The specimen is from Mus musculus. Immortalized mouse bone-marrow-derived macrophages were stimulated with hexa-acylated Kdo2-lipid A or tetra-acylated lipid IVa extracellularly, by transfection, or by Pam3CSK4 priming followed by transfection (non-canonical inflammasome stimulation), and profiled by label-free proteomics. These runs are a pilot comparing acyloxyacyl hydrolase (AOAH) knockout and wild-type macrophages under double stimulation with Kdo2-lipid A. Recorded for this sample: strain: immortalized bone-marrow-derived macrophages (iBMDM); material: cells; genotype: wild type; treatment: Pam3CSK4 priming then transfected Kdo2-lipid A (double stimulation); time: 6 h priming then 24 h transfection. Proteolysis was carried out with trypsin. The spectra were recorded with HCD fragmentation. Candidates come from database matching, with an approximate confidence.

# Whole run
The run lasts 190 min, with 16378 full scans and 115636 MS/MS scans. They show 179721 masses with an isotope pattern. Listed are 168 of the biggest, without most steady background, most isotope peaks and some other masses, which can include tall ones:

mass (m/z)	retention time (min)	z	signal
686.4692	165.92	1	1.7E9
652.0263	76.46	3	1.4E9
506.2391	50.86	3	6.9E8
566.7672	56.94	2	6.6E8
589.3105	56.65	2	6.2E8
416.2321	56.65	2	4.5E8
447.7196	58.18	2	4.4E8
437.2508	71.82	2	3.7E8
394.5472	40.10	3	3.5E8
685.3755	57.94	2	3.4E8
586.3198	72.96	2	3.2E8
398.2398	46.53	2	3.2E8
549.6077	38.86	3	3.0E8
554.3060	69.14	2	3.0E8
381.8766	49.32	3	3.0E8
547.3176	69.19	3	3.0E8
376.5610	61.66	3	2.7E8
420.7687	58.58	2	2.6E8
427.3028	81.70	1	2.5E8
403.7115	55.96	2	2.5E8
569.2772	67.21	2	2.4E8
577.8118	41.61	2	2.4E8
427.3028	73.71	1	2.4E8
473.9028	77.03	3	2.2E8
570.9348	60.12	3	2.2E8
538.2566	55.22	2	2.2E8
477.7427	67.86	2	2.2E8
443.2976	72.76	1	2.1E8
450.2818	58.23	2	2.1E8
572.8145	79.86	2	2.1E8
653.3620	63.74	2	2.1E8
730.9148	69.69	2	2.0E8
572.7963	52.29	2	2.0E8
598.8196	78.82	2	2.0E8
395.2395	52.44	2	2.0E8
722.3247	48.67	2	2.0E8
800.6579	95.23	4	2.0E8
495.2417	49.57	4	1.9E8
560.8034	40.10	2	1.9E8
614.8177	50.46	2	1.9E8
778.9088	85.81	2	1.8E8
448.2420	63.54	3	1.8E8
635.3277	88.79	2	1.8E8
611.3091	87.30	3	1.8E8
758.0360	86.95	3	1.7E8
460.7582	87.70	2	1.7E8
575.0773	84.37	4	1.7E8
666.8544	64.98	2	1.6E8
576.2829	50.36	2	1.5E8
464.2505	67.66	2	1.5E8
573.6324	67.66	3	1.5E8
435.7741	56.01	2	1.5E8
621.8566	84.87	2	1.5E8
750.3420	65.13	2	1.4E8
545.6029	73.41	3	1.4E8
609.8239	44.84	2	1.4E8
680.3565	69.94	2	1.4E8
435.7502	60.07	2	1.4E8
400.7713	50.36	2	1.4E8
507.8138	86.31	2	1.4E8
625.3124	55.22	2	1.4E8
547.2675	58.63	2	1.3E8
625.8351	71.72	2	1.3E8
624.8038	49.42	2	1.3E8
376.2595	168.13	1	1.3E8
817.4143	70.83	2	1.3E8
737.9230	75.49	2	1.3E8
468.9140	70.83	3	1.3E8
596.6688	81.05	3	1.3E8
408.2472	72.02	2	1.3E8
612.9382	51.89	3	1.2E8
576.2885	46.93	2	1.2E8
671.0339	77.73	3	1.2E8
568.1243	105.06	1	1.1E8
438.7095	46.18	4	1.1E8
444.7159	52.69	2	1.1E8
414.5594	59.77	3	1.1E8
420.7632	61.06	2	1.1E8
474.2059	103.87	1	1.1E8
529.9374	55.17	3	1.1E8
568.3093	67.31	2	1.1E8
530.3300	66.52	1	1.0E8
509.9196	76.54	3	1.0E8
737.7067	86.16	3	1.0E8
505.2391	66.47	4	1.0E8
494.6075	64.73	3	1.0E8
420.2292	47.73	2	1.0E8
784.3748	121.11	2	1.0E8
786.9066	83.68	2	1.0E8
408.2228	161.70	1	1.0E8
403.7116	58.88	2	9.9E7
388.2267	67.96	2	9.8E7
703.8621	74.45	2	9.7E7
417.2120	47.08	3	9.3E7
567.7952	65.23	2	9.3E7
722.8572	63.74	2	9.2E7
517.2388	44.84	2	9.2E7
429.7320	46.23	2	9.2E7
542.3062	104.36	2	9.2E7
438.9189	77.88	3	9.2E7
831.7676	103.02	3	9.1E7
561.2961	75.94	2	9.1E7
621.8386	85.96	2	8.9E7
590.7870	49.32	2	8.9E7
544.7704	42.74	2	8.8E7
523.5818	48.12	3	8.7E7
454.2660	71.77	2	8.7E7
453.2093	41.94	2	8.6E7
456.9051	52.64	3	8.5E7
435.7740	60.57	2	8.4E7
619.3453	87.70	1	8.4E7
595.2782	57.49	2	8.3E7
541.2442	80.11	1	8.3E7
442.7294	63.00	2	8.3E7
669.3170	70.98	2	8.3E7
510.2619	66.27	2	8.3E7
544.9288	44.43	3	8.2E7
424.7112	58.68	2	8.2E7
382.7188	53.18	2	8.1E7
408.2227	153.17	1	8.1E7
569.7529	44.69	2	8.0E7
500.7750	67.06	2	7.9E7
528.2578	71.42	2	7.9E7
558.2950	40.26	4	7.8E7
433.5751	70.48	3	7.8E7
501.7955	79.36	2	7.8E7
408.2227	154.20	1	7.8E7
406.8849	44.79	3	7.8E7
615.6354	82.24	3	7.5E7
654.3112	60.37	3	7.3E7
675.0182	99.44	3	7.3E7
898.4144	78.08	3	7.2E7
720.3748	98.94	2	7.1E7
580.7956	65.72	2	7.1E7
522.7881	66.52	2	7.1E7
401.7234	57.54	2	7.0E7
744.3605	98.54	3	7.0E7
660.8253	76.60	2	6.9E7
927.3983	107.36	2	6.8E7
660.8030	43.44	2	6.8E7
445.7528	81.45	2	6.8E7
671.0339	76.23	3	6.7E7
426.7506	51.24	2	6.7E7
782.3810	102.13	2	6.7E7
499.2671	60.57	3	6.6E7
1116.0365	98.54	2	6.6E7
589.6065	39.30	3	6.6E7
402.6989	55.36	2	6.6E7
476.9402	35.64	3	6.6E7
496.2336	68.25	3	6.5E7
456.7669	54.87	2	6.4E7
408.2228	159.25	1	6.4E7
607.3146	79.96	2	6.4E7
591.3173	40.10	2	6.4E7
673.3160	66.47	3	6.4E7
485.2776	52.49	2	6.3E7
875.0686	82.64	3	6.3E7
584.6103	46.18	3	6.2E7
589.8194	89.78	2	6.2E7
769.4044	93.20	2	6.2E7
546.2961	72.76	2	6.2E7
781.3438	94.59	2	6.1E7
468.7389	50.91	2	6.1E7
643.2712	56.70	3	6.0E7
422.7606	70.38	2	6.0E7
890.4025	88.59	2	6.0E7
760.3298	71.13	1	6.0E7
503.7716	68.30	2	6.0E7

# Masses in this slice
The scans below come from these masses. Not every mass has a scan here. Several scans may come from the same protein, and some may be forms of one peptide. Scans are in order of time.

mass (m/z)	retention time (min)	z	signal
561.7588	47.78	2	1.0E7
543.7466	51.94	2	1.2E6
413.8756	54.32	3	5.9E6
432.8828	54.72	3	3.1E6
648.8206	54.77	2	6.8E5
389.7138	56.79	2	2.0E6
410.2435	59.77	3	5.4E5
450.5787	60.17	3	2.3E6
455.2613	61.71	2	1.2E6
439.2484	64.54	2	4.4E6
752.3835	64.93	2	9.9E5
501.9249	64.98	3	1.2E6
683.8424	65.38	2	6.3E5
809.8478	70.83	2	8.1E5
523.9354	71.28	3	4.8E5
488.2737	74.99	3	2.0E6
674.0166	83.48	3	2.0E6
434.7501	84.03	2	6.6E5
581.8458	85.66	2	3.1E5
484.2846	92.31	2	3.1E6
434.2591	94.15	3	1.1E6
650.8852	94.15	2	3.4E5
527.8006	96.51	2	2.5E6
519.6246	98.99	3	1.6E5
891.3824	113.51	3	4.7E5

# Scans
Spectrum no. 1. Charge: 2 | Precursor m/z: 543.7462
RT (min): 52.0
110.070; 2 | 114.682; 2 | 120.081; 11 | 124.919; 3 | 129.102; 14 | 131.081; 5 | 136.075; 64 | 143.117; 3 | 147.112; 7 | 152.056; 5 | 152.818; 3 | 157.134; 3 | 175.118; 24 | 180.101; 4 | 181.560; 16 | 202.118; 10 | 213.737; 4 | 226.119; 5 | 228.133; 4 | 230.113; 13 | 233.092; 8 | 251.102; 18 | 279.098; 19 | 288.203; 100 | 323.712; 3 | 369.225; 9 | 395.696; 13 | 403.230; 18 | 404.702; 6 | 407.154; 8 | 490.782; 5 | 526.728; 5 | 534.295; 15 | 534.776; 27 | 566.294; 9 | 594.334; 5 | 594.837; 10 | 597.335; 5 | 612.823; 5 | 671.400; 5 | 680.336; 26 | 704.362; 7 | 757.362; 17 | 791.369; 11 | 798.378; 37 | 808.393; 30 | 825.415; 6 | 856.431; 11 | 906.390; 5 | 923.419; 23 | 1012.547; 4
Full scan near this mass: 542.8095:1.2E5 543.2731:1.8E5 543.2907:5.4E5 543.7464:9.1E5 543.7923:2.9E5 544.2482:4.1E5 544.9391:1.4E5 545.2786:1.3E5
Assigned peaks: 175.118 -> y1 +R | 288.203 -> y2 +I | 403.230 -> y3 +D | 566.294 -> y4 +Y | 680.336 -> y5 +N | 808.393 -> y6 +Q | 404.702 -> y6²⁺ | 923.419 -> y7 +D | 279.098 -> b2 +YD | 407.154 -> b3 +Q | 791.369 -> y6-NH3 | 395.696 -> y6-H2O²⁺ | 906.390 -> y7-NH3 | 251.102 -> a2 | 136.075 -> imm(Y)
Best match: YDQNYDIR
Confidence: 99%
Other possibilities: none close

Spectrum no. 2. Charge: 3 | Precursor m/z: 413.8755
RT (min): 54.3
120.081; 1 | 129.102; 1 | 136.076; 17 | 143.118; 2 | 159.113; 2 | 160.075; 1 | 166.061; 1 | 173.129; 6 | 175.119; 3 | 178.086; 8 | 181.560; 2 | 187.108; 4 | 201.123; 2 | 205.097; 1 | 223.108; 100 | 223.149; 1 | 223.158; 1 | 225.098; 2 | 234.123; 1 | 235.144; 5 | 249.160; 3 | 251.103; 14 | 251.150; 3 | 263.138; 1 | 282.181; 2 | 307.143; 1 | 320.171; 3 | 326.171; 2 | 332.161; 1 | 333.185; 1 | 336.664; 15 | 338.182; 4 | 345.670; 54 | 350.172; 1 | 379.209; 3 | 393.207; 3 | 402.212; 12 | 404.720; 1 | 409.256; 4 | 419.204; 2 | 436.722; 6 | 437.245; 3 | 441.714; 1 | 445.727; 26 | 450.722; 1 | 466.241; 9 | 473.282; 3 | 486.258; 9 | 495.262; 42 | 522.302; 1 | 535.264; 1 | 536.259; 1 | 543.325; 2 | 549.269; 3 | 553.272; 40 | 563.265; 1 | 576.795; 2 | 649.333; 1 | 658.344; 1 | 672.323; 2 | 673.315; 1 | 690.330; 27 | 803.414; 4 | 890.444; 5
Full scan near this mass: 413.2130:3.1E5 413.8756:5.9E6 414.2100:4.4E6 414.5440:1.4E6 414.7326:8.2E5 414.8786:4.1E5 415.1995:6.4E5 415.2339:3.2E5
Assigned peaks: 175.119 -> y1 +R | 379.209 -> y3 +GF | 466.241 -> y4 +S | 553.272 -> y5 +S | 690.330 -> y6 +H | 345.670 -> y6²⁺ | 803.414 -> y7 +I | 402.212 -> y7²⁺ | 890.444 -> y8 +S | 445.727 -> y8²⁺ | 495.262 -> y9²⁺ +V | 576.795 -> y10²⁺ +Y | 251.103 -> b2 +SY | 350.172 -> b3 +V | 535.264 -> y5-H2O | 672.323 -> y6-H2O | 336.664 -> y6-H2O²⁺ | 393.207 -> y7-H2O²⁺ | 436.722 -> y8-H2O²⁺ | 486.258 -> y9-H2O²⁺ | 332.161 -> b3-H2O | 223.108 -> a2 | 159.113 -> internal VS-CO | 173.129 -> internal SI-CO | 187.108 -> internal VS | 201.123 -> internal SI | 205.097 -> internal GF | 225.098 -> internal HS | 235.144 -> internal YV-CO | 251.150 -> internal IH | 263.138 -> internal YV | 320.171 -> internal SIH-H2O | 338.182 -> internal SIH | 120.081 -> imm(F) | 136.076 -> imm(Y)
Best match: SYVSIHSSGFR
Confidence: 99%
Other possibilities: none close

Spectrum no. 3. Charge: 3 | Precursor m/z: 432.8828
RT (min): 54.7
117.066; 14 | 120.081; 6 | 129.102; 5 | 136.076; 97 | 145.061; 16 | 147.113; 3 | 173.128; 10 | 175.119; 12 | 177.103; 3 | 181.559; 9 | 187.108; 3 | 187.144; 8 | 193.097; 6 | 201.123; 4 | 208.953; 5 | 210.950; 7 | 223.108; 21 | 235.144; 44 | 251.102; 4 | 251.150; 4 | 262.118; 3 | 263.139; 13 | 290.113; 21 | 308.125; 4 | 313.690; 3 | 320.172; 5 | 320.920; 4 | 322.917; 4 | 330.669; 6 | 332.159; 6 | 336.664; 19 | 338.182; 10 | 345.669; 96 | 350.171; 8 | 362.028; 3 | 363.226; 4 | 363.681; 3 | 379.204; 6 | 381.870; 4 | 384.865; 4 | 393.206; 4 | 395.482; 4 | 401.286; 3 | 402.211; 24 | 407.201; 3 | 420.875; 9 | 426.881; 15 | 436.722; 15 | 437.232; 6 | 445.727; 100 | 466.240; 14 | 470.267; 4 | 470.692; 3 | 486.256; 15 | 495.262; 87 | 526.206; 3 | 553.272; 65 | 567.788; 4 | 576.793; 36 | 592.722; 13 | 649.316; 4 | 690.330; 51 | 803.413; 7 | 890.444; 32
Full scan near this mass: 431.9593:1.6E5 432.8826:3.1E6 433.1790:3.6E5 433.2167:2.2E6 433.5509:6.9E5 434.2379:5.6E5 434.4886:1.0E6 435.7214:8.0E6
Against scan 2, the neutral mass is about 57.02 Da heavier. Recurring here: that scan's y6, y6²⁺, y7, y7²⁺, y8, y8²⁺, y9²⁺ and y10²⁺. Shifted by that mass: that scan's b2 to 308.125 (b3 here).
Assigned peaks: 175.119 -> y1 +R | 466.240 -> y4 +SGF | 553.272 -> y5 +S | 690.330 -> y6 +H | 345.669 -> y6²⁺ | 803.413 -> y7 +I | 402.211 -> y7²⁺ | 890.444 -> y8 +S | 445.727 -> y8²⁺ | 495.262 -> y9²⁺ +V | 576.793 -> y10²⁺ +Y | 384.865 -> y10³⁺ | 145.061 -> b2 +GS | 308.125 -> b3 +Y | 336.664 -> y6-H2O²⁺ | 393.206 -> y7-H2O²⁺ | 436.722 -> y8-H2O²⁺ | 486.256 -> y9-H2O²⁺ | 567.788 -> y10-H2O²⁺ | 290.113 -> b3-H2O | 363.681 -> b7-H2O²⁺ | 407.201 -> b8-H2O²⁺ | 117.066 -> a2 | 426.881 -> precursor-H2O³⁺ | 173.128 -> internal SI-CO | 187.108 -> internal VS | 201.123 -> internal SI | 223.108 -> internal SY-CO | 235.144 -> internal YV-CO | 251.102 -> internal SY | 251.150 -> internal IH | 263.139 -> internal YV | 320.172 -> internal SIH-H2O | 332.159 -> internal SYV-H2O | 338.182 -> internal SIH | 350.171 -> internal SYV | 120.081 -> imm(F) | 136.076 -> imm(Y)
Best match: GSYVSIHSSGFR
Confidence: 99%
Other possibilities: none close

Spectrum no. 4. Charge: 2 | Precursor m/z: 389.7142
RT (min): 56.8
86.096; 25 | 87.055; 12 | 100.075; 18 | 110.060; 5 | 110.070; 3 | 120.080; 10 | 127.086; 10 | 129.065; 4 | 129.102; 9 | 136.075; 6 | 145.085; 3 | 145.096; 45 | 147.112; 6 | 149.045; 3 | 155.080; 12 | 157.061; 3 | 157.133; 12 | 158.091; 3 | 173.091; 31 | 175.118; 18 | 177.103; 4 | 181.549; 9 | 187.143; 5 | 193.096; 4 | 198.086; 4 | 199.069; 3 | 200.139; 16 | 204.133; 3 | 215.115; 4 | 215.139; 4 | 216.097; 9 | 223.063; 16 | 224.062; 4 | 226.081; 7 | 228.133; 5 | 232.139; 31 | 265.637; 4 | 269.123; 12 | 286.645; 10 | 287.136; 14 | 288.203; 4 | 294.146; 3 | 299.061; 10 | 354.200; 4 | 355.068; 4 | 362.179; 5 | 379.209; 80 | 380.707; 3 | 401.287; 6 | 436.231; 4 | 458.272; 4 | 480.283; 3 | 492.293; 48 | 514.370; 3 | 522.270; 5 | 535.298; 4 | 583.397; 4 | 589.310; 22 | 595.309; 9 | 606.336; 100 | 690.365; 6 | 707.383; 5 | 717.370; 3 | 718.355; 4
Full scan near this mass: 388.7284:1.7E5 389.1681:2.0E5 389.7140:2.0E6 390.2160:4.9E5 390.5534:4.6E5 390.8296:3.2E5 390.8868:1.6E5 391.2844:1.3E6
Assigned peaks: 175.118 -> y1 +R | 232.139 -> y2 +G | 379.209 -> y3 +F | 492.293 -> y4 +L | 606.336 -> y5 +N | 707.383 -> y6 +T | 354.200 -> y6²⁺ | 173.091 -> b2 +AT | 287.136 -> b3 +N | 158.091 -> y1-NH3 | 215.115 -> y2-NH3 | 362.179 -> y3-NH3 | 589.310 -> y5-NH3 | 690.365 -> y6-NH3 | 155.080 -> b2-H2O | 269.123 -> b3-H2O | 145.096 -> a2 | 380.707 -> precursor-H2O²⁺ | 198.086 -> internal TN-H2O | 200.139 -> internal NL-CO | 216.097 -> internal TN | 228.133 -> internal NL | 86.096 -> imm(L/I) | 87.055 -> imm(N) | 120.080 -> imm(F)
Best match: ATNLFGR
Confidence: 99%
Other possibilities: none close

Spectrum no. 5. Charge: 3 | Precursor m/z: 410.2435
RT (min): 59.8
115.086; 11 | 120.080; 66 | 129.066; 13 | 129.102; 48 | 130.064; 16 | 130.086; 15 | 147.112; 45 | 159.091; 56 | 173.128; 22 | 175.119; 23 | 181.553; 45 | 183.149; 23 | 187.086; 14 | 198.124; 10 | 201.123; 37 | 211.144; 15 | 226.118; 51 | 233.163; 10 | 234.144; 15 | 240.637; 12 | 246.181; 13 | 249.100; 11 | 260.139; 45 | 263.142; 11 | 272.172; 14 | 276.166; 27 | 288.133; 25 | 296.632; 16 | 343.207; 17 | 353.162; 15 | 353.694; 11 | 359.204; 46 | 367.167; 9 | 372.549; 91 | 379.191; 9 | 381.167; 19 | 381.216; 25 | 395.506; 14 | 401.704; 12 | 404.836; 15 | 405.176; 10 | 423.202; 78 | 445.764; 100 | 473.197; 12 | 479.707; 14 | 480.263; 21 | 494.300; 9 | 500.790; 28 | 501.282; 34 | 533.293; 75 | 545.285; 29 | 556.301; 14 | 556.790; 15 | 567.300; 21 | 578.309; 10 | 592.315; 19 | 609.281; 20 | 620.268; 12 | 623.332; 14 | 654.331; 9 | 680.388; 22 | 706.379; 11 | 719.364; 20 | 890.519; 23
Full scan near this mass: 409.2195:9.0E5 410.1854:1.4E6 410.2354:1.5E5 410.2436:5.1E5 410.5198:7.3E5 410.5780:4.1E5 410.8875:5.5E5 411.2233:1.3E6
Assigned peaks: 175.119 -> y1 +R | 272.172 -> y2 +P | 343.207 -> y3 +A | 480.263 -> y4 +H | 240.637 -> y4²⁺ | 567.300 -> y5 +S | 680.388 -> y6 +L | 890.519 -> y8 +PL | 445.764 -> y8²⁺ | 372.549 -> y10³⁺ +PQ | 211.144 -> b2 +LP | 500.790 -> y9-H2O²⁺ | 501.282 -> y9-NH3²⁺ | 183.149 -> a2
Best match: LPQPLLSHAPR
Confidence: 99%
Other possibilities: none close

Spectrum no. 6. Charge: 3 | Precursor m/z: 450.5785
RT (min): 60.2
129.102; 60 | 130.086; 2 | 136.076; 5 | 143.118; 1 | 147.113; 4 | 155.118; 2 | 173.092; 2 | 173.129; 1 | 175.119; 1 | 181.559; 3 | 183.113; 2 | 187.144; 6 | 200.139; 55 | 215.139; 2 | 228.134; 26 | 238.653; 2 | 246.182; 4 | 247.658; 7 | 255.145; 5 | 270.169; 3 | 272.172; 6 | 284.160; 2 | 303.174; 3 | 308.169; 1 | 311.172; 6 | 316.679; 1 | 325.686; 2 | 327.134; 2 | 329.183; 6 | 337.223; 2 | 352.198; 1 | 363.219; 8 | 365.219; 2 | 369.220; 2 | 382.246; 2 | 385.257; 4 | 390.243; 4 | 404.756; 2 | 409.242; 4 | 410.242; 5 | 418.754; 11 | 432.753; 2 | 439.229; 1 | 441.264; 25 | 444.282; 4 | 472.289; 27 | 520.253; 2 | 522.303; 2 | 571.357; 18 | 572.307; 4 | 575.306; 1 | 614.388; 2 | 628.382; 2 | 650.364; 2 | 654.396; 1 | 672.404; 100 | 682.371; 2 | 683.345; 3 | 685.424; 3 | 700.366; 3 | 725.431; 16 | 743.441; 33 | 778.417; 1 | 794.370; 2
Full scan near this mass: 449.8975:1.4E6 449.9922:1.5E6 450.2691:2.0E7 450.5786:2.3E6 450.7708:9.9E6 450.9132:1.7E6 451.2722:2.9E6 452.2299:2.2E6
Assigned peaks: 147.113 -> y1 +K | 246.182 -> y2 +V | 409.242 -> y3 +Y | 572.307 -> y4 +Y | 700.366 -> y5 +Q | 215.139 -> b2 +TL | 352.198 -> b3 +H | 522.303 -> b5 +GL | 650.364 -> b6 +Q | 325.686 -> b6²⁺ | 778.417 -> b7 +Q | 129.102 -> y1-H2O | 130.086 -> y1-NH3 | 683.345 -> y5-NH3 | 316.679 -> b6-H2O²⁺ | 187.144 -> a2 | 136.076 -> imm(Y)
Best match: TLHGLQQYYVK
Confidence: 90%
Other possibilities: none close

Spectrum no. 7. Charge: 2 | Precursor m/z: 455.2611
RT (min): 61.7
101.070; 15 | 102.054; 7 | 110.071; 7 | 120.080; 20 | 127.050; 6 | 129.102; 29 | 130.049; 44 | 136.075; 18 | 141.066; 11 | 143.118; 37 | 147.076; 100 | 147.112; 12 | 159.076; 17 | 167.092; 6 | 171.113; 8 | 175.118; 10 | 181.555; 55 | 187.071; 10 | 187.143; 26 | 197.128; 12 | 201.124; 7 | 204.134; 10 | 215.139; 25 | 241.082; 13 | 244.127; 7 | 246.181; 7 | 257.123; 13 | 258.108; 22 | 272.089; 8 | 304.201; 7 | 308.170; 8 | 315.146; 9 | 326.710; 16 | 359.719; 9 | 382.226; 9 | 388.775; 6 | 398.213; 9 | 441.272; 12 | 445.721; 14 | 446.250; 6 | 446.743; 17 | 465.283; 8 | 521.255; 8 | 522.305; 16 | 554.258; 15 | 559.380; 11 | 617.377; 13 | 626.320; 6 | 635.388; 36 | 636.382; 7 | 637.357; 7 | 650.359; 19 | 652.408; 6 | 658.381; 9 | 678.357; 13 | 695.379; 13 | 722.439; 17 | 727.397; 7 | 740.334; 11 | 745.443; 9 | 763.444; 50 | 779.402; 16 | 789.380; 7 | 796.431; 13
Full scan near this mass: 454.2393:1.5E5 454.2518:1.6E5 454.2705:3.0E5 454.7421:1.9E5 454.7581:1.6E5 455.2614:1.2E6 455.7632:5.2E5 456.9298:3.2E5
Assigned peaks: 147.076 -> y1 +Q | 695.379 -> y6 | 796.431 -> y7 +T | 215.139 -> b2 +LT | 465.283 -> b4 +LH | 522.305 -> b5 +G | 635.388 -> b6 +L | 763.444 -> b7 +Q | 382.226 -> b7²⁺ | 130.049 -> y1-NH3 | 257.123 -> y2-H2O | 258.108 -> y2-NH3 | 678.357 -> y6-NH3 | 779.402 -> y7-NH3 | 197.128 -> b2-H2O | 617.377 -> b6-H2O | 187.143 -> a2 | 446.250 -> precursor-H2O²⁺ | 446.743 -> precursor-NH3²⁺ | 143.118 -> internal GL-CO | 171.113 -> internal GL | 308.170 -> internal LHG | 101.070 -> imm(Q) | 110.071 -> imm(H)
Best match: LTLHGLQQ
Confidence: 99%
Other possibilities: none close

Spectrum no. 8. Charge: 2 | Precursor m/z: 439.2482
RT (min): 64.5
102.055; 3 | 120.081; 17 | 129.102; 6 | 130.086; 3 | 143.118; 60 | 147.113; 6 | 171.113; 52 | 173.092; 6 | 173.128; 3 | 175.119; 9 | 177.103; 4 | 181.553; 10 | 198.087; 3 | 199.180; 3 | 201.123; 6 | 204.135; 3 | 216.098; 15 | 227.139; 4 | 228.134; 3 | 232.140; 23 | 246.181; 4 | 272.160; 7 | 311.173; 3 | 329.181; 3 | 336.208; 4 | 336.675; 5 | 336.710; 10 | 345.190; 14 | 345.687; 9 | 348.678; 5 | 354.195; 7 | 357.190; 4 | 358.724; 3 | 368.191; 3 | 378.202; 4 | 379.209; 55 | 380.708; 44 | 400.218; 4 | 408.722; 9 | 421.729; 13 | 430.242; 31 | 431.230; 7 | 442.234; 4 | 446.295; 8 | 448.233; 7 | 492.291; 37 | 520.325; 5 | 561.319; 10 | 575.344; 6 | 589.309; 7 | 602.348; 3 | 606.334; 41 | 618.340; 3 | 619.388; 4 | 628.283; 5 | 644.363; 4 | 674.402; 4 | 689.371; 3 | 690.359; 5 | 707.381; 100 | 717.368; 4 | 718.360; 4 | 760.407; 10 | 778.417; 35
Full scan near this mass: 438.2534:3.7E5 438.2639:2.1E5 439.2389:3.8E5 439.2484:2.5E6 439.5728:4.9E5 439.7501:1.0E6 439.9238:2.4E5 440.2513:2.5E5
Relative to scan 4, the neutral mass is about 99.07 Da heavier. Recurring here: that scan's y1, y2, y3, y4, y5, y6 and y6²⁺. Moved by the same mass: scan 4's b2 to 272.160 (b3 here).
Assigned peaks: 175.119 -> y1 +R | 232.140 -> y2 +G | 379.209 -> y3 +F | 492.291 -> y4 +L | 606.334 -> y5 +N | 707.381 -> y6 +T | 354.195 -> y6²⁺ | 778.417 -> y7 +A | 171.113 -> b2 +VA | 272.160 -> b3 +T | 589.309 -> y5-NH3 | 689.371 -> y6-H2O | 690.359 -> y6-NH3 | 345.190 -> y6-H2O²⁺ | 760.407 -> y7-H2O | 380.708 -> y7-H2O²⁺ | 368.191 -> b4-H2O | 143.118 -> a2 | 430.242 -> precursor-H2O²⁺ | 173.092 -> internal AT | 198.087 -> internal TN-H2O | 216.098 -> internal TN | 228.134 -> internal NL | 311.173 -> internal TNL-H2O | 329.181 -> internal TNL | 400.218 -> internal ATNL | 120.081 -> imm(F)
Best match: VATNLFGR
Confidence: 99%
Other possibilities: none close

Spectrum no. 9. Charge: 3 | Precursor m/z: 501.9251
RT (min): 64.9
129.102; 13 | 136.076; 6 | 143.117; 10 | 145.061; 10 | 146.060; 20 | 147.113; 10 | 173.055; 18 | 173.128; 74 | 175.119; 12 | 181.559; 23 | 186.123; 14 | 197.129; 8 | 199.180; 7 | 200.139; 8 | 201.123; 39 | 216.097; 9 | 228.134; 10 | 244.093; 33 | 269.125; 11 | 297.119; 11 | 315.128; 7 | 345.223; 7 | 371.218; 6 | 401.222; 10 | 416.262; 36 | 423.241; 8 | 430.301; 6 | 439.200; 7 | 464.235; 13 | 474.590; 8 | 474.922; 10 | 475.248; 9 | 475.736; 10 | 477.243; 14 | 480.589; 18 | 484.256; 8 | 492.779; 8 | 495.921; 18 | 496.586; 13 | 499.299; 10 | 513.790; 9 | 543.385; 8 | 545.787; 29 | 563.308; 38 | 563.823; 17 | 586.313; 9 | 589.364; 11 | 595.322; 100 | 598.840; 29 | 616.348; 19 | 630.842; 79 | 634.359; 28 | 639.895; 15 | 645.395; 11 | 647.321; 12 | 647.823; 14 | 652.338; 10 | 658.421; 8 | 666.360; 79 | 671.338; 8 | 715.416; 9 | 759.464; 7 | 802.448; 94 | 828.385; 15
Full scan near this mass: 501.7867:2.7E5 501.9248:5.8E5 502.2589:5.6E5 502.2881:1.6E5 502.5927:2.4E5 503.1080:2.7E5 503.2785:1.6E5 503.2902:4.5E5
Assigned peaks: 175.119 -> y1 +R | 345.223 -> y3 +AV | 416.262 -> y4 +A | 545.787 -> y9²⁺ | 595.322 -> y10²⁺ +V | 630.842 -> y11²⁺ +A | 666.360 -> y12²⁺ +A | 173.055 -> b2 +GD | 244.093 -> b3 +A | 315.128 -> b4 +A | 828.385 -> b8 | 499.299 -> y5-CH4SO | 513.790 -> y9-CH4SO²⁺ | 586.313 -> y10-H2O²⁺ | 598.840 -> y11-CH4SO²⁺ | 634.359 -> y12-CH4SO²⁺ | 297.119 -> b4-H2O | 145.061 -> a2 | 216.097 -> a3 | 480.589 -> precursor-CH4SO³⁺ | 495.921 -> precursor-H2O³⁺
Best match: GDAAVREELM[Oxidation]AAVR
Confidence: 99%
Other possibilities: none close

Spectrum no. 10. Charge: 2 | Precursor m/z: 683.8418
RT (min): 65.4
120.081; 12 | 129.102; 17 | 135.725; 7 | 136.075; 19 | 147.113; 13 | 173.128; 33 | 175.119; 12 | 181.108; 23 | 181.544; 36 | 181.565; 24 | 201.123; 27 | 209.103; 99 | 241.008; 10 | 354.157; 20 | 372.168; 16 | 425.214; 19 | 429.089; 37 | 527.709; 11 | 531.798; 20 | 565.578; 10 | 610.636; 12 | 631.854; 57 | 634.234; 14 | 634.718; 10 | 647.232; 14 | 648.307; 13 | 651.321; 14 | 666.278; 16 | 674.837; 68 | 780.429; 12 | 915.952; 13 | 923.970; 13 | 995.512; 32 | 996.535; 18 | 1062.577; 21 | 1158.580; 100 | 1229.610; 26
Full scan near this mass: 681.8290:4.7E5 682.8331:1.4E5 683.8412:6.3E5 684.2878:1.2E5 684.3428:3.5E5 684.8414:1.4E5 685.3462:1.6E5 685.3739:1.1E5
Assigned peaks: 175.119 -> y1 +R | 425.214 -> y3 +SY | 780.429 -> y6 +LLE | 995.512 -> y8 +SQ | 1158.580 -> y9 +Y | 1229.610 -> y10 +A | 209.103 -> b2 +HA | 372.168 -> b3 +Y | 354.157 -> b3-H2O | 181.108 -> a2 | 674.837 -> precursor-H2O²⁺ | 136.075 -> imm(Y)
Best match: HAYSQLLESYR
Confidence: 99%
Other possibilities: none close

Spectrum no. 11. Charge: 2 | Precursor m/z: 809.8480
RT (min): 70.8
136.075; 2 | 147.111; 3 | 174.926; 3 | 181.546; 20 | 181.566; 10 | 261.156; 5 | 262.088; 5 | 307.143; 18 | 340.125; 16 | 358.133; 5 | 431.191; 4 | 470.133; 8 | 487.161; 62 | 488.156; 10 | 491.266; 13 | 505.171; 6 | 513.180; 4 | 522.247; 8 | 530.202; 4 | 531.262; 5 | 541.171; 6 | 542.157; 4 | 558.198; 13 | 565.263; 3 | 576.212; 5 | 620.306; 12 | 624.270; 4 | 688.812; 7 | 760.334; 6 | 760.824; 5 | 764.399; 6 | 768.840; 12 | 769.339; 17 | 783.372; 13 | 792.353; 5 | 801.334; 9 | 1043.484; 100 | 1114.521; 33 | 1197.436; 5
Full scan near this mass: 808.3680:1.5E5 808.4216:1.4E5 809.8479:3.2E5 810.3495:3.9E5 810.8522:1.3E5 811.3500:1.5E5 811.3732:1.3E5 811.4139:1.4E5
Assigned peaks: 147.111 -> y1 +K | 307.143 -> y2 +C[Carbamidomethyl] | 491.266 -> y4 +AL | 620.306 -> y5 +E | 783.372 -> y6 +Y | 1043.484 -> y8 +PY | 522.247 -> y8²⁺ | 1114.521 -> y9 +A | 358.133 -> b3 +ENN | 505.171 -> b4 +M[Oxidation] | 576.212 -> b5 +A | 340.125 -> b3-H2O | 487.161 -> b4-H2O | 558.198 -> b5-H2O | 801.334 -> precursor-NH3²⁺ | 262.088 -> internal NM[Oxidation] | 624.270 -> internal PYYEA | 136.075 -> imm(Y)
Best match: ENNM[Oxidation]APYYEALC[Carbamidomethyl]K
Confidence: 99%
Other possibilities: none close

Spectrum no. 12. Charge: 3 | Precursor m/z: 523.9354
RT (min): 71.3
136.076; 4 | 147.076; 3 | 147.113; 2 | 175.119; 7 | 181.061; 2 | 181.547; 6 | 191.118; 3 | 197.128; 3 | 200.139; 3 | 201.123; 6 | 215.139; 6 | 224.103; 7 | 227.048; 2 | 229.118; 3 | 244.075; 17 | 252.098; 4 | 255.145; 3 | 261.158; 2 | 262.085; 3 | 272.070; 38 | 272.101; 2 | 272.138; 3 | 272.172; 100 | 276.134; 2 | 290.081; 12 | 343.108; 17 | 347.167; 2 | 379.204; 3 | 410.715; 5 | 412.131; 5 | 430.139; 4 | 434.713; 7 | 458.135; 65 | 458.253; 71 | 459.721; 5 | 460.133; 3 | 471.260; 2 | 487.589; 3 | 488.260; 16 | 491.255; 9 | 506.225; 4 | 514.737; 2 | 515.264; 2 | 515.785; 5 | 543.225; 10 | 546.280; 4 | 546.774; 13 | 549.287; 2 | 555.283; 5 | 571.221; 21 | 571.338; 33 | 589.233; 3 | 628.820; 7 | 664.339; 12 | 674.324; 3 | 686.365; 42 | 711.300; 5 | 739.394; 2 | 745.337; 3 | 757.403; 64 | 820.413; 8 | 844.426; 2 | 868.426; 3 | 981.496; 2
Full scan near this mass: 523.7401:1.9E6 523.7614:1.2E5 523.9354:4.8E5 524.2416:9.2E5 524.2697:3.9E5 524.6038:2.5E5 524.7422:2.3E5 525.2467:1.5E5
Assigned peaks: 175.119 -> y1 +R | 868.426 -> y6 | 434.713 -> y6²⁺ | 981.496 -> y7 +I | 491.255 -> y7²⁺ | 555.283 -> y8²⁺ +Q | 628.820 -> y9²⁺ +F | 664.339 -> y10²⁺ +A | 546.280 -> y8-H2O²⁺ | 546.774 -> y8-NH3²⁺ | 215.139 -> a2 | 136.076 -> imm(Y)
Best match: ELAFQISK[Carbamidomethyl]EYER
Confidence: 20%
Other possibilities: ELAFQISKE[Carbamidomethyl]YER (prob. 10%); ELAFQISKEYE[Carbamidomethyl]R (prob. 10%)

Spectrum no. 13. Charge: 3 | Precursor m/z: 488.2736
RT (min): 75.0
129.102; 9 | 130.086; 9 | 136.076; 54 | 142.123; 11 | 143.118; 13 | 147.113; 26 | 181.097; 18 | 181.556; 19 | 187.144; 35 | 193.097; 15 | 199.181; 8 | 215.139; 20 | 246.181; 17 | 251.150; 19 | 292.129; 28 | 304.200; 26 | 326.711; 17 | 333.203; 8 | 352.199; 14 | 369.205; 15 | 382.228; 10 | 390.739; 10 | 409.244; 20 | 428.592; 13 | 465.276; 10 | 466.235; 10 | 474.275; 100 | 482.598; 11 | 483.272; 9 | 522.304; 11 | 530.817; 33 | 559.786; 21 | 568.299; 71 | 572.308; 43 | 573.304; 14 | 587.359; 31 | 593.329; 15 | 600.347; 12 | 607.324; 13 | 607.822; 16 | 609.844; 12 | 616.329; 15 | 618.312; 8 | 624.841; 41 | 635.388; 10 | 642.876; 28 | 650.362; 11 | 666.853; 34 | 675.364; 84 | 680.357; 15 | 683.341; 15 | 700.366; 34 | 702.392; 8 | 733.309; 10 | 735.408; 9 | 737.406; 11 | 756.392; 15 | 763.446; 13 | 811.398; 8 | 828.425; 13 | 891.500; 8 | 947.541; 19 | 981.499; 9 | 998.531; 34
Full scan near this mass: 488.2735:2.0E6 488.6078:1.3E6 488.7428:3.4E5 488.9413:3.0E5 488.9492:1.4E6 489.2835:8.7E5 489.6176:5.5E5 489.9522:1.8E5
Against scan 6, this peptide measures about 113.09 Da heavier. Recurring here: scan 6's y1, y2, y3, y4 and y5. Moved by the same mass, divided by the ion's charge: scan 6's b5 to 635.388 (b6 here), b6 to 763.446 (b7 here), b6²⁺ to 382.228 (b7²⁺ here), b7 to 891.500 (b8 here).
Assigned peaks: 147.113 -> y1 +K | 246.181 -> y2 +V | 409.244 -> y3 +Y | 572.308 -> y4 +Y | 700.366 -> y5 +Q | 828.425 -> y6 +Q | 998.531 -> y8 +GL | 568.299 -> y9²⁺ +H | 624.841 -> y10²⁺ +L | 675.364 -> y11²⁺ +T | 215.139 -> b2 +LT | 522.304 -> b5 +LHG | 635.388 -> b6 +L | 763.446 -> b7 +Q | 382.228 -> b7²⁺ | 891.500 -> b8 +Q | 129.102 -> y1-H2O | 130.086 -> y1-NH3 | 683.341 -> y5-NH3 | 811.398 -> y6-NH3 | 981.499 -> y8-NH3 | 559.786 -> y9-NH3²⁺ | 616.329 -> y10-NH3²⁺ | 666.853 -> y11-NH3²⁺ | 187.144 -> a2 | 482.598 -> precursor-NH3³⁺ | 251.150 -> internal LH | 292.129 -> internal QY | 352.199 -> internal TLH | 136.076 -> imm(Y)
Best match: LTLHGLQQYYVK
Confidence: 99%
Other possibilities: none close

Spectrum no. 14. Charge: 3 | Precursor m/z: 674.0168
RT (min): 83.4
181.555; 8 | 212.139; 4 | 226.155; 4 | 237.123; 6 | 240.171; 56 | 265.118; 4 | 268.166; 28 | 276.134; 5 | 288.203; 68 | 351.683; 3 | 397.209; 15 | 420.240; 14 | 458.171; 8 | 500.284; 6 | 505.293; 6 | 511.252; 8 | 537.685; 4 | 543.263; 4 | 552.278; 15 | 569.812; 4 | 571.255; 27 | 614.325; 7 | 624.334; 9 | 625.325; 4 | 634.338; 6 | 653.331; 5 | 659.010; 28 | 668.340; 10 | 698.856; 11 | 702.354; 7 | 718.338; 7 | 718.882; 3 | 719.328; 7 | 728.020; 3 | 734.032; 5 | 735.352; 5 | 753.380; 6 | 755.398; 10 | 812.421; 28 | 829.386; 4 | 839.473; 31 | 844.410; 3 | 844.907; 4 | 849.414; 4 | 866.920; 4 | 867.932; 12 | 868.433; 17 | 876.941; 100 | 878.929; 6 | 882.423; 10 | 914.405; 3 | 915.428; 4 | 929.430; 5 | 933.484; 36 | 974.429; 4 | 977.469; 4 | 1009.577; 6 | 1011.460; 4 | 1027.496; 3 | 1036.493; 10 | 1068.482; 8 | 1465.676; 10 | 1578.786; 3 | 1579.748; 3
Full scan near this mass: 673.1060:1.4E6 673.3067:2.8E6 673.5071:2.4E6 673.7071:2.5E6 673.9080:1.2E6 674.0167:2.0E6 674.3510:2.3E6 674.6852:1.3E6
Assigned peaks: 288.203 -> y2 +LR | 500.284 -> y4 +PD | 614.325 -> y5 +N | 839.473 -> y7 +PK | 420.240 -> y7²⁺ | 1009.577 -> y9 +GL | 505.293 -> y9²⁺ | 569.812 -> y10²⁺ +E | 634.338 -> y11²⁺ +E | 698.856 -> y12²⁺ +E | 755.398 -> y13²⁺ +L | 812.421 -> y14²⁺ +N | 876.941 -> y15²⁺ +E | 933.484 -> y16²⁺ +L | 268.166 -> b2 +[Carbamidomethyl]-PL | 397.209 -> b3 +E | 511.252 -> b4 +N | 624.334 -> b5 +L | 753.380 -> b6 +E | 882.423 -> b7 +E | 1011.460 -> b8 +E | 1068.482 -> b9 +G | 866.920 -> b15²⁺ | 625.325 -> y11-H2O²⁺ | 867.932 -> y15-H2O²⁺ | 868.433 -> y15-NH3²⁺ | 240.171 -> a2 | 668.340 -> precursor-NH3³⁺ | 226.155 -> internal PK | 552.278 -> internal PKNPD
Best match: [Carbamidomethyl]-PLENLEEEGLPKNPDLR
Confidence: 75%
Other possibilities: none close

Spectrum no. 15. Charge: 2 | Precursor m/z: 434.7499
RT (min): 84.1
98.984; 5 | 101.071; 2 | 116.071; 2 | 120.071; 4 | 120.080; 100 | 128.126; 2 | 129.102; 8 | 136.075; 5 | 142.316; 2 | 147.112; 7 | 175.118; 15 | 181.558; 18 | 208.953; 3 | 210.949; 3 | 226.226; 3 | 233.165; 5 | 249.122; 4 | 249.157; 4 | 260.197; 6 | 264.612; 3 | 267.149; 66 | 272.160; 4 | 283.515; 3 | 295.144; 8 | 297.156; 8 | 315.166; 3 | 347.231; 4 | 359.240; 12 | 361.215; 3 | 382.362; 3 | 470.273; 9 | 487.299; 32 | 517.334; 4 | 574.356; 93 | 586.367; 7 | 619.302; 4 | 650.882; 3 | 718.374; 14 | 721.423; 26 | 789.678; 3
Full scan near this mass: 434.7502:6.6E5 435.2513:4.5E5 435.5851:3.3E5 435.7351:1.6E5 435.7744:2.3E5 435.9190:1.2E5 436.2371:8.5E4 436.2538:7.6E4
Assigned peaks: 147.112 -> y1 +K | 260.197 -> y2 +I | 347.231 -> y3 +S | 517.334 -> y5 +GL | 574.356 -> y6 +G | 721.423 -> y7 +F | 361.215 -> y7²⁺ | 295.144 -> b2 +FF | 129.102 -> y1-H2O | 267.149 -> a2 | 315.166 -> internal GGLS | 120.080 -> imm(F)
Best match: FFGGLSIK
Confidence: 99%
Other possibilities: none close

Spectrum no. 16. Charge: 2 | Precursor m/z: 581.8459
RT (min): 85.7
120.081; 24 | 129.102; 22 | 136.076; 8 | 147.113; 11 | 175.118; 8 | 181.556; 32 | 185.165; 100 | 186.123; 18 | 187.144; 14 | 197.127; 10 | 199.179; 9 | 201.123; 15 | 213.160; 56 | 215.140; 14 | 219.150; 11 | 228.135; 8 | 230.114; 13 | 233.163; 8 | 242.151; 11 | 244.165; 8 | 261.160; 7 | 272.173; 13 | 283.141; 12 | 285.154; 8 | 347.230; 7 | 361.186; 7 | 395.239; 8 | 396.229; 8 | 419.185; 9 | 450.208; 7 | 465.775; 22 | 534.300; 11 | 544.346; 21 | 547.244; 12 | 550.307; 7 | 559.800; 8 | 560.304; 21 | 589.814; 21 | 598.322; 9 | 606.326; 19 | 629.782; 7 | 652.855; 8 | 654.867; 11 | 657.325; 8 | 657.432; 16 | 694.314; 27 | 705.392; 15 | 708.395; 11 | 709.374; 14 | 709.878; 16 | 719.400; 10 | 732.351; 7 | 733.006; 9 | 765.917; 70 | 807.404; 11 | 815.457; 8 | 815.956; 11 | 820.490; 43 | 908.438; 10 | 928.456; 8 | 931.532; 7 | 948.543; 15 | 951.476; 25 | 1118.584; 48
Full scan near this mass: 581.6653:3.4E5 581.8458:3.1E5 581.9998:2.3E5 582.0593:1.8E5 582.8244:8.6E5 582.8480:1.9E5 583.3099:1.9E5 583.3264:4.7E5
Assigned peaks: 147.113 -> y1 +K | 544.346 -> y5 | 657.432 -> y6 +I | 820.490 -> y7 +Y | 948.543 -> y8 +Q | 215.140 -> b2 +LT | 129.102 -> y1-H2O | 186.123 -> y2-H2O | 931.532 -> y8-NH3 | 197.127 -> b2-H2O | 187.144 -> a2 | 136.076 -> imm(Y)
Best match: LTQYILNLGK
Confidence: 99%
Other possibilities: none close

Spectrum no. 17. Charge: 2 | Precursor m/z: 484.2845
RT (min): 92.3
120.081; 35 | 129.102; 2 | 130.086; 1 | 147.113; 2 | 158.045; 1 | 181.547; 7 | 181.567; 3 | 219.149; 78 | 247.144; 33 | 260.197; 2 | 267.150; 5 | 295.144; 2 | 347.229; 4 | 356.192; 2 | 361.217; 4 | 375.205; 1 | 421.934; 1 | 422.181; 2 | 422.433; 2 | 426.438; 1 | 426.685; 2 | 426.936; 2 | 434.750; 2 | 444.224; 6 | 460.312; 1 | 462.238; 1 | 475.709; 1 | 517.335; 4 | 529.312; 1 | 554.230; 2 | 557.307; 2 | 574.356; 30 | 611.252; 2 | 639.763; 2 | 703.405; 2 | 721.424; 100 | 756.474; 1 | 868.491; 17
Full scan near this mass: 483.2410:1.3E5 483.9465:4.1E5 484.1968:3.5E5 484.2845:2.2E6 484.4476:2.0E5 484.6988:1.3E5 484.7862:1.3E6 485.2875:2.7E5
Compared with scan 15, this peptide measures about 99.07 Da heavier. Recurring here: that scan's y1, y2, y3, y5, y6, y7 and y7²⁺.
Assigned peaks: 147.113 -> y1 +K | 260.197 -> y2 +I | 347.229 -> y3 +S | 460.312 -> y4 +L | 517.335 -> y5 +G | 574.356 -> y6 +G | 721.424 -> y7 +F | 361.217 -> y7²⁺ | 868.491 -> y8 +F | 434.750 -> y8²⁺ | 247.144 -> b2 +VF | 129.102 -> y1-H2O | 130.086 -> y1-NH3 | 219.149 -> a2 | 267.150 -> internal FF-CO | 295.144 -> internal FF | 375.205 -> internal FGGL | 120.081 -> imm(F)
Best match: VFFGGLSIK
Confidence: 99%
Other possibilities: none close

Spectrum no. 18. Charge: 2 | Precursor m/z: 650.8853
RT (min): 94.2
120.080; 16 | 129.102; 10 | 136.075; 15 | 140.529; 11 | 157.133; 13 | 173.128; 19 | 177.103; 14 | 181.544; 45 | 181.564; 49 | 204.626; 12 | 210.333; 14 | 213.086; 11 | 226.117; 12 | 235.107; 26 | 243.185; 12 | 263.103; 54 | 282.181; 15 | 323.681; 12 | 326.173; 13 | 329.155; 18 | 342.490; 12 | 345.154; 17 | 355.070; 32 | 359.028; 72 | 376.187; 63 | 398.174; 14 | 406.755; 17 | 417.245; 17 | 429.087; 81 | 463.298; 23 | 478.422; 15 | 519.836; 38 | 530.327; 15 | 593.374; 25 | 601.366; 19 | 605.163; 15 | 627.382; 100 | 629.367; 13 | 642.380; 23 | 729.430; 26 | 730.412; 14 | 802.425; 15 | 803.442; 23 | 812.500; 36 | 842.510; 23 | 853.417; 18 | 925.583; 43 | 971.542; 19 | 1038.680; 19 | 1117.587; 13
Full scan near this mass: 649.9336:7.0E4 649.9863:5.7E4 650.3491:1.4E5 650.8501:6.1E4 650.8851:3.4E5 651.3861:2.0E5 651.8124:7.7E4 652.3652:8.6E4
Assigned peaks: 530.327 -> y4 | 627.382 -> y5 +P | 812.500 -> y6 +K[Carbamidomethyl] | 406.755 -> y6²⁺ | 925.583 -> y7 +L | 463.298 -> y7²⁺ | 1038.680 -> y8 +L | 519.836 -> y8²⁺ | 593.374 -> y9²⁺ +F | 263.103 -> b2 +DF | 376.187 -> b3 +L | 235.107 -> a2 | 642.380 -> precursor-NH3²⁺ | 120.080 -> imm(F)
Best match: DFLLK[Carbamidomethyl]PELLR
Confidence: 90%
Other possibilities: none close

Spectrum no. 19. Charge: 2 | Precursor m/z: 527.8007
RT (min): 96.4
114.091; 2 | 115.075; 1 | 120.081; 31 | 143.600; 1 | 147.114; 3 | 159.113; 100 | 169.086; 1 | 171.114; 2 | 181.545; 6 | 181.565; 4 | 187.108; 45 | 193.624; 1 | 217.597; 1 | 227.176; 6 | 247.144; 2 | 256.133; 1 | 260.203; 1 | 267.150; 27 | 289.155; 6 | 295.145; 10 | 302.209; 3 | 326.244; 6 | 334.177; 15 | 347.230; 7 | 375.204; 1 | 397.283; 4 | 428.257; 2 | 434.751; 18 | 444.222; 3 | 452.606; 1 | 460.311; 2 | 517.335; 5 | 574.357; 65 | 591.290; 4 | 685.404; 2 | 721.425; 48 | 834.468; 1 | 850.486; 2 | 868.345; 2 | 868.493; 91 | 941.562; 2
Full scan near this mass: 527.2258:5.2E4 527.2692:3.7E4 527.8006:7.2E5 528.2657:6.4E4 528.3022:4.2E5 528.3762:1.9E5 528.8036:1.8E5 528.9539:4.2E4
Compared with scan 17, this peptide measures about 87.03 Da heavier. Shared peaks include scan 17's y1, y3, y4, y5, y6, y7, y8 and y8²⁺. Moved by the same mass: scan 17's b2 to 334.177 (b3 here).
Assigned peaks: 147.114 -> y1 +K | 347.230 -> y3 +SI | 460.311 -> y4 +L | 517.335 -> y5 +G | 574.357 -> y6 +G | 721.425 -> y7 +F | 868.493 -> y8 +F | 434.751 -> y8²⁺ | 187.108 -> b2 +SV | 334.177 -> b3 +F | 850.486 -> y8-H2O | 159.113 -> a2 | 171.114 -> internal GL | 247.144 -> internal VF | 267.150 -> internal FF-CO | 295.145 -> internal FF | 375.204 -> internal FGGL | 120.081 -> imm(F)
Best match: SVFFGGLSIK
Confidence: 99%
Other possibilities: none close

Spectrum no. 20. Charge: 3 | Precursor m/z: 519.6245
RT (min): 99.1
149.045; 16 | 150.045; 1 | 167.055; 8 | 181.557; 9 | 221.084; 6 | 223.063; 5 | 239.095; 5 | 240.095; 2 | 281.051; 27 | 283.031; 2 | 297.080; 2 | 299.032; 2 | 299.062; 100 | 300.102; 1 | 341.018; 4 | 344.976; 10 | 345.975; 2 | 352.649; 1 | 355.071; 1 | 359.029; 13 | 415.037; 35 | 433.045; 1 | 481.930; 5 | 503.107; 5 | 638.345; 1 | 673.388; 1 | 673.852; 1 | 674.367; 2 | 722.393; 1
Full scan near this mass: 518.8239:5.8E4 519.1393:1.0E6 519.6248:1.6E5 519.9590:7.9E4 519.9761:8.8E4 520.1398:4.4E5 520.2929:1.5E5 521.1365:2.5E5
Assigned peaks: 673.388 -> y5 | 673.852 -> y12²⁺ | 722.393 -> y13²⁺ +P | 481.930 -> y13³⁺ | 638.345 -> b7
Best match: LPAADVAVFHTFLR
Confidence: 90%
Other possibilities: none close

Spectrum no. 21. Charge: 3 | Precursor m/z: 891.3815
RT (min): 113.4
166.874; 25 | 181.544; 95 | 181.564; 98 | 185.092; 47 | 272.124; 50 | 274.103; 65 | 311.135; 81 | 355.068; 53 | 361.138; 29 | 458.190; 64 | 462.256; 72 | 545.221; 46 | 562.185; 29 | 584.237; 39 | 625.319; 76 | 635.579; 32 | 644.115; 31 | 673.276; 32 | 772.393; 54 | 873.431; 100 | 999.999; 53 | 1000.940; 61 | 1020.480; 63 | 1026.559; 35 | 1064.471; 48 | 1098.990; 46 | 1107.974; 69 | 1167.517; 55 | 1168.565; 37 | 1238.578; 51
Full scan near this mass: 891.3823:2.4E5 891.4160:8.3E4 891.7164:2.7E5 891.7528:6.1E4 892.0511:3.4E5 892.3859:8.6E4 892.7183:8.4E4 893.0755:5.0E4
Assigned peaks: 462.256 -> y4 | 625.319 -> y5 +Y | 772.393 -> y6 +F | 873.431 -> y7 +T | 1020.480 -> y8 +M[Oxidation] | 1167.517 -> y9 +F | 1238.578 -> y10 +A | 1064.471 -> y21²⁺ | 1107.974 -> y22²⁺ +S | 185.092 -> b2 +[Acetyl]-AA | 272.124 -> b3 +S | 458.190 -> b5 +GE | 545.221 -> b6 +S | 673.276 -> b8 +GA | 1098.990 -> y22-H2O²⁺ | 311.135 -> b4-H2O | 584.237 -> b7-H2O | 274.103 -> internal SGE | 361.138 -> internal SGES
Best match: [Acetyl]-AASGESGASGGGGSTEEAFM[Oxidation]TFYSEVK
Confidence: 90%
Other possibilities: none close

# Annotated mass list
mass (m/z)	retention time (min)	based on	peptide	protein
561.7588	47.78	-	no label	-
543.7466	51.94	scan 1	YDQNYDIR	Ap3b1 (or a close relative)
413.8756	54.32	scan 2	SYVSIHSSGFR	Ddx39a (or a close relative)
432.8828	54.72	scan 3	GSYVSIHSSGFR	Ddx39a (or a close relative)
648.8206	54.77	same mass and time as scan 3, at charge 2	GSYVSIHSSGFR	Ddx39a (or a close relative)
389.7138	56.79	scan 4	ATNLFGR	Ddx39a (or a close relative)
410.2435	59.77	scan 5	LPQPLLSHAPR	Cdk18
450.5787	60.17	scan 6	TLHGLQQYYVK	Ddx39a (or a close relative)
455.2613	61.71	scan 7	LTLHGLQQ	Ddx39a (or a close relative)
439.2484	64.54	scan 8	VATNLFGR	Ddx39a (or a close relative)
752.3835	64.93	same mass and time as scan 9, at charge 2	GDAAVREELM[Oxidation]AAVR	Psmd6
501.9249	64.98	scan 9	GDAAVREELM[Oxidation]AAVR	Psmd6
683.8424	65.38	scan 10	HAYSQLLESYR	Psmd6
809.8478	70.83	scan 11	ENNM[Oxidation]APYYEALC[Carbamidomethyl]K	Psmd6
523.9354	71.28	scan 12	ELAFQISK[Carbamidomethyl]EYER (only a guess)	Ddx39a (or a close relative), if the peptide is right
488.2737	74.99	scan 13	LTLHGLQQYYVK	Ddx39a (or a close relative)
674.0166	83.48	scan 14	[Carbamidomethyl]-PLENLEEEGLPKNPDLR (uncertain)	Psmd6, if the peptide is right
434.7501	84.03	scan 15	FFGGLSIK	Ddx39a (or a close relative)
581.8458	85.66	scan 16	LTQYILNLGK	Ap3b1
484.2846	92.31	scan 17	VFFGGLSIK	Ddx39a (or a close relative)
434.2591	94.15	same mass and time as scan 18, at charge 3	DFLLK[Carbamidomethyl]PELLR	Ddx39a (or a close relative)
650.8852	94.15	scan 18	DFLLK[Carbamidomethyl]PELLR	Ddx39a (or a close relative)
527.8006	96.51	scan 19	SVFFGGLSIK	Ddx39a
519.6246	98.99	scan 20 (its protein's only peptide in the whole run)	LPAADVAVFHTFLR	Tep1 (rests on one peptide)
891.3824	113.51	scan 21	[Acetyl]-AASGESGASGGGGSTEEAFM[Oxidation]TFYSEVK	Dnajc8

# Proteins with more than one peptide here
- Scans 1 and 16: 2 peptides of AP-3 complex subunit beta-1 (Ap3b1, Q9Z1T1). These scans cover residues 555-572 of its 1105 residues. 1 of the peptides could also come from a close relative.
- Scans 2, 3, 4, 6, 7, 8, 13, 15, 17, 18 and 19: 11 peptides of ATP-dependent RNA helicase DDX39A (Ddx39a, Q8VDW0). These scans cover residues 36-57, 145-154, 256-267 and 341-348 of its 427 residues. 10 of the peptides could also come from a close relative. Scan 12 may belong here too.
- Scans 9, 10 and 11: 3 peptides of 26S proteasome non-ATPase regulatory subunit 6 (Psmd6, Q99JI4). These scans cover residues 33-59 and 302-312 of its 389 residues. Scan 14 may belong here too.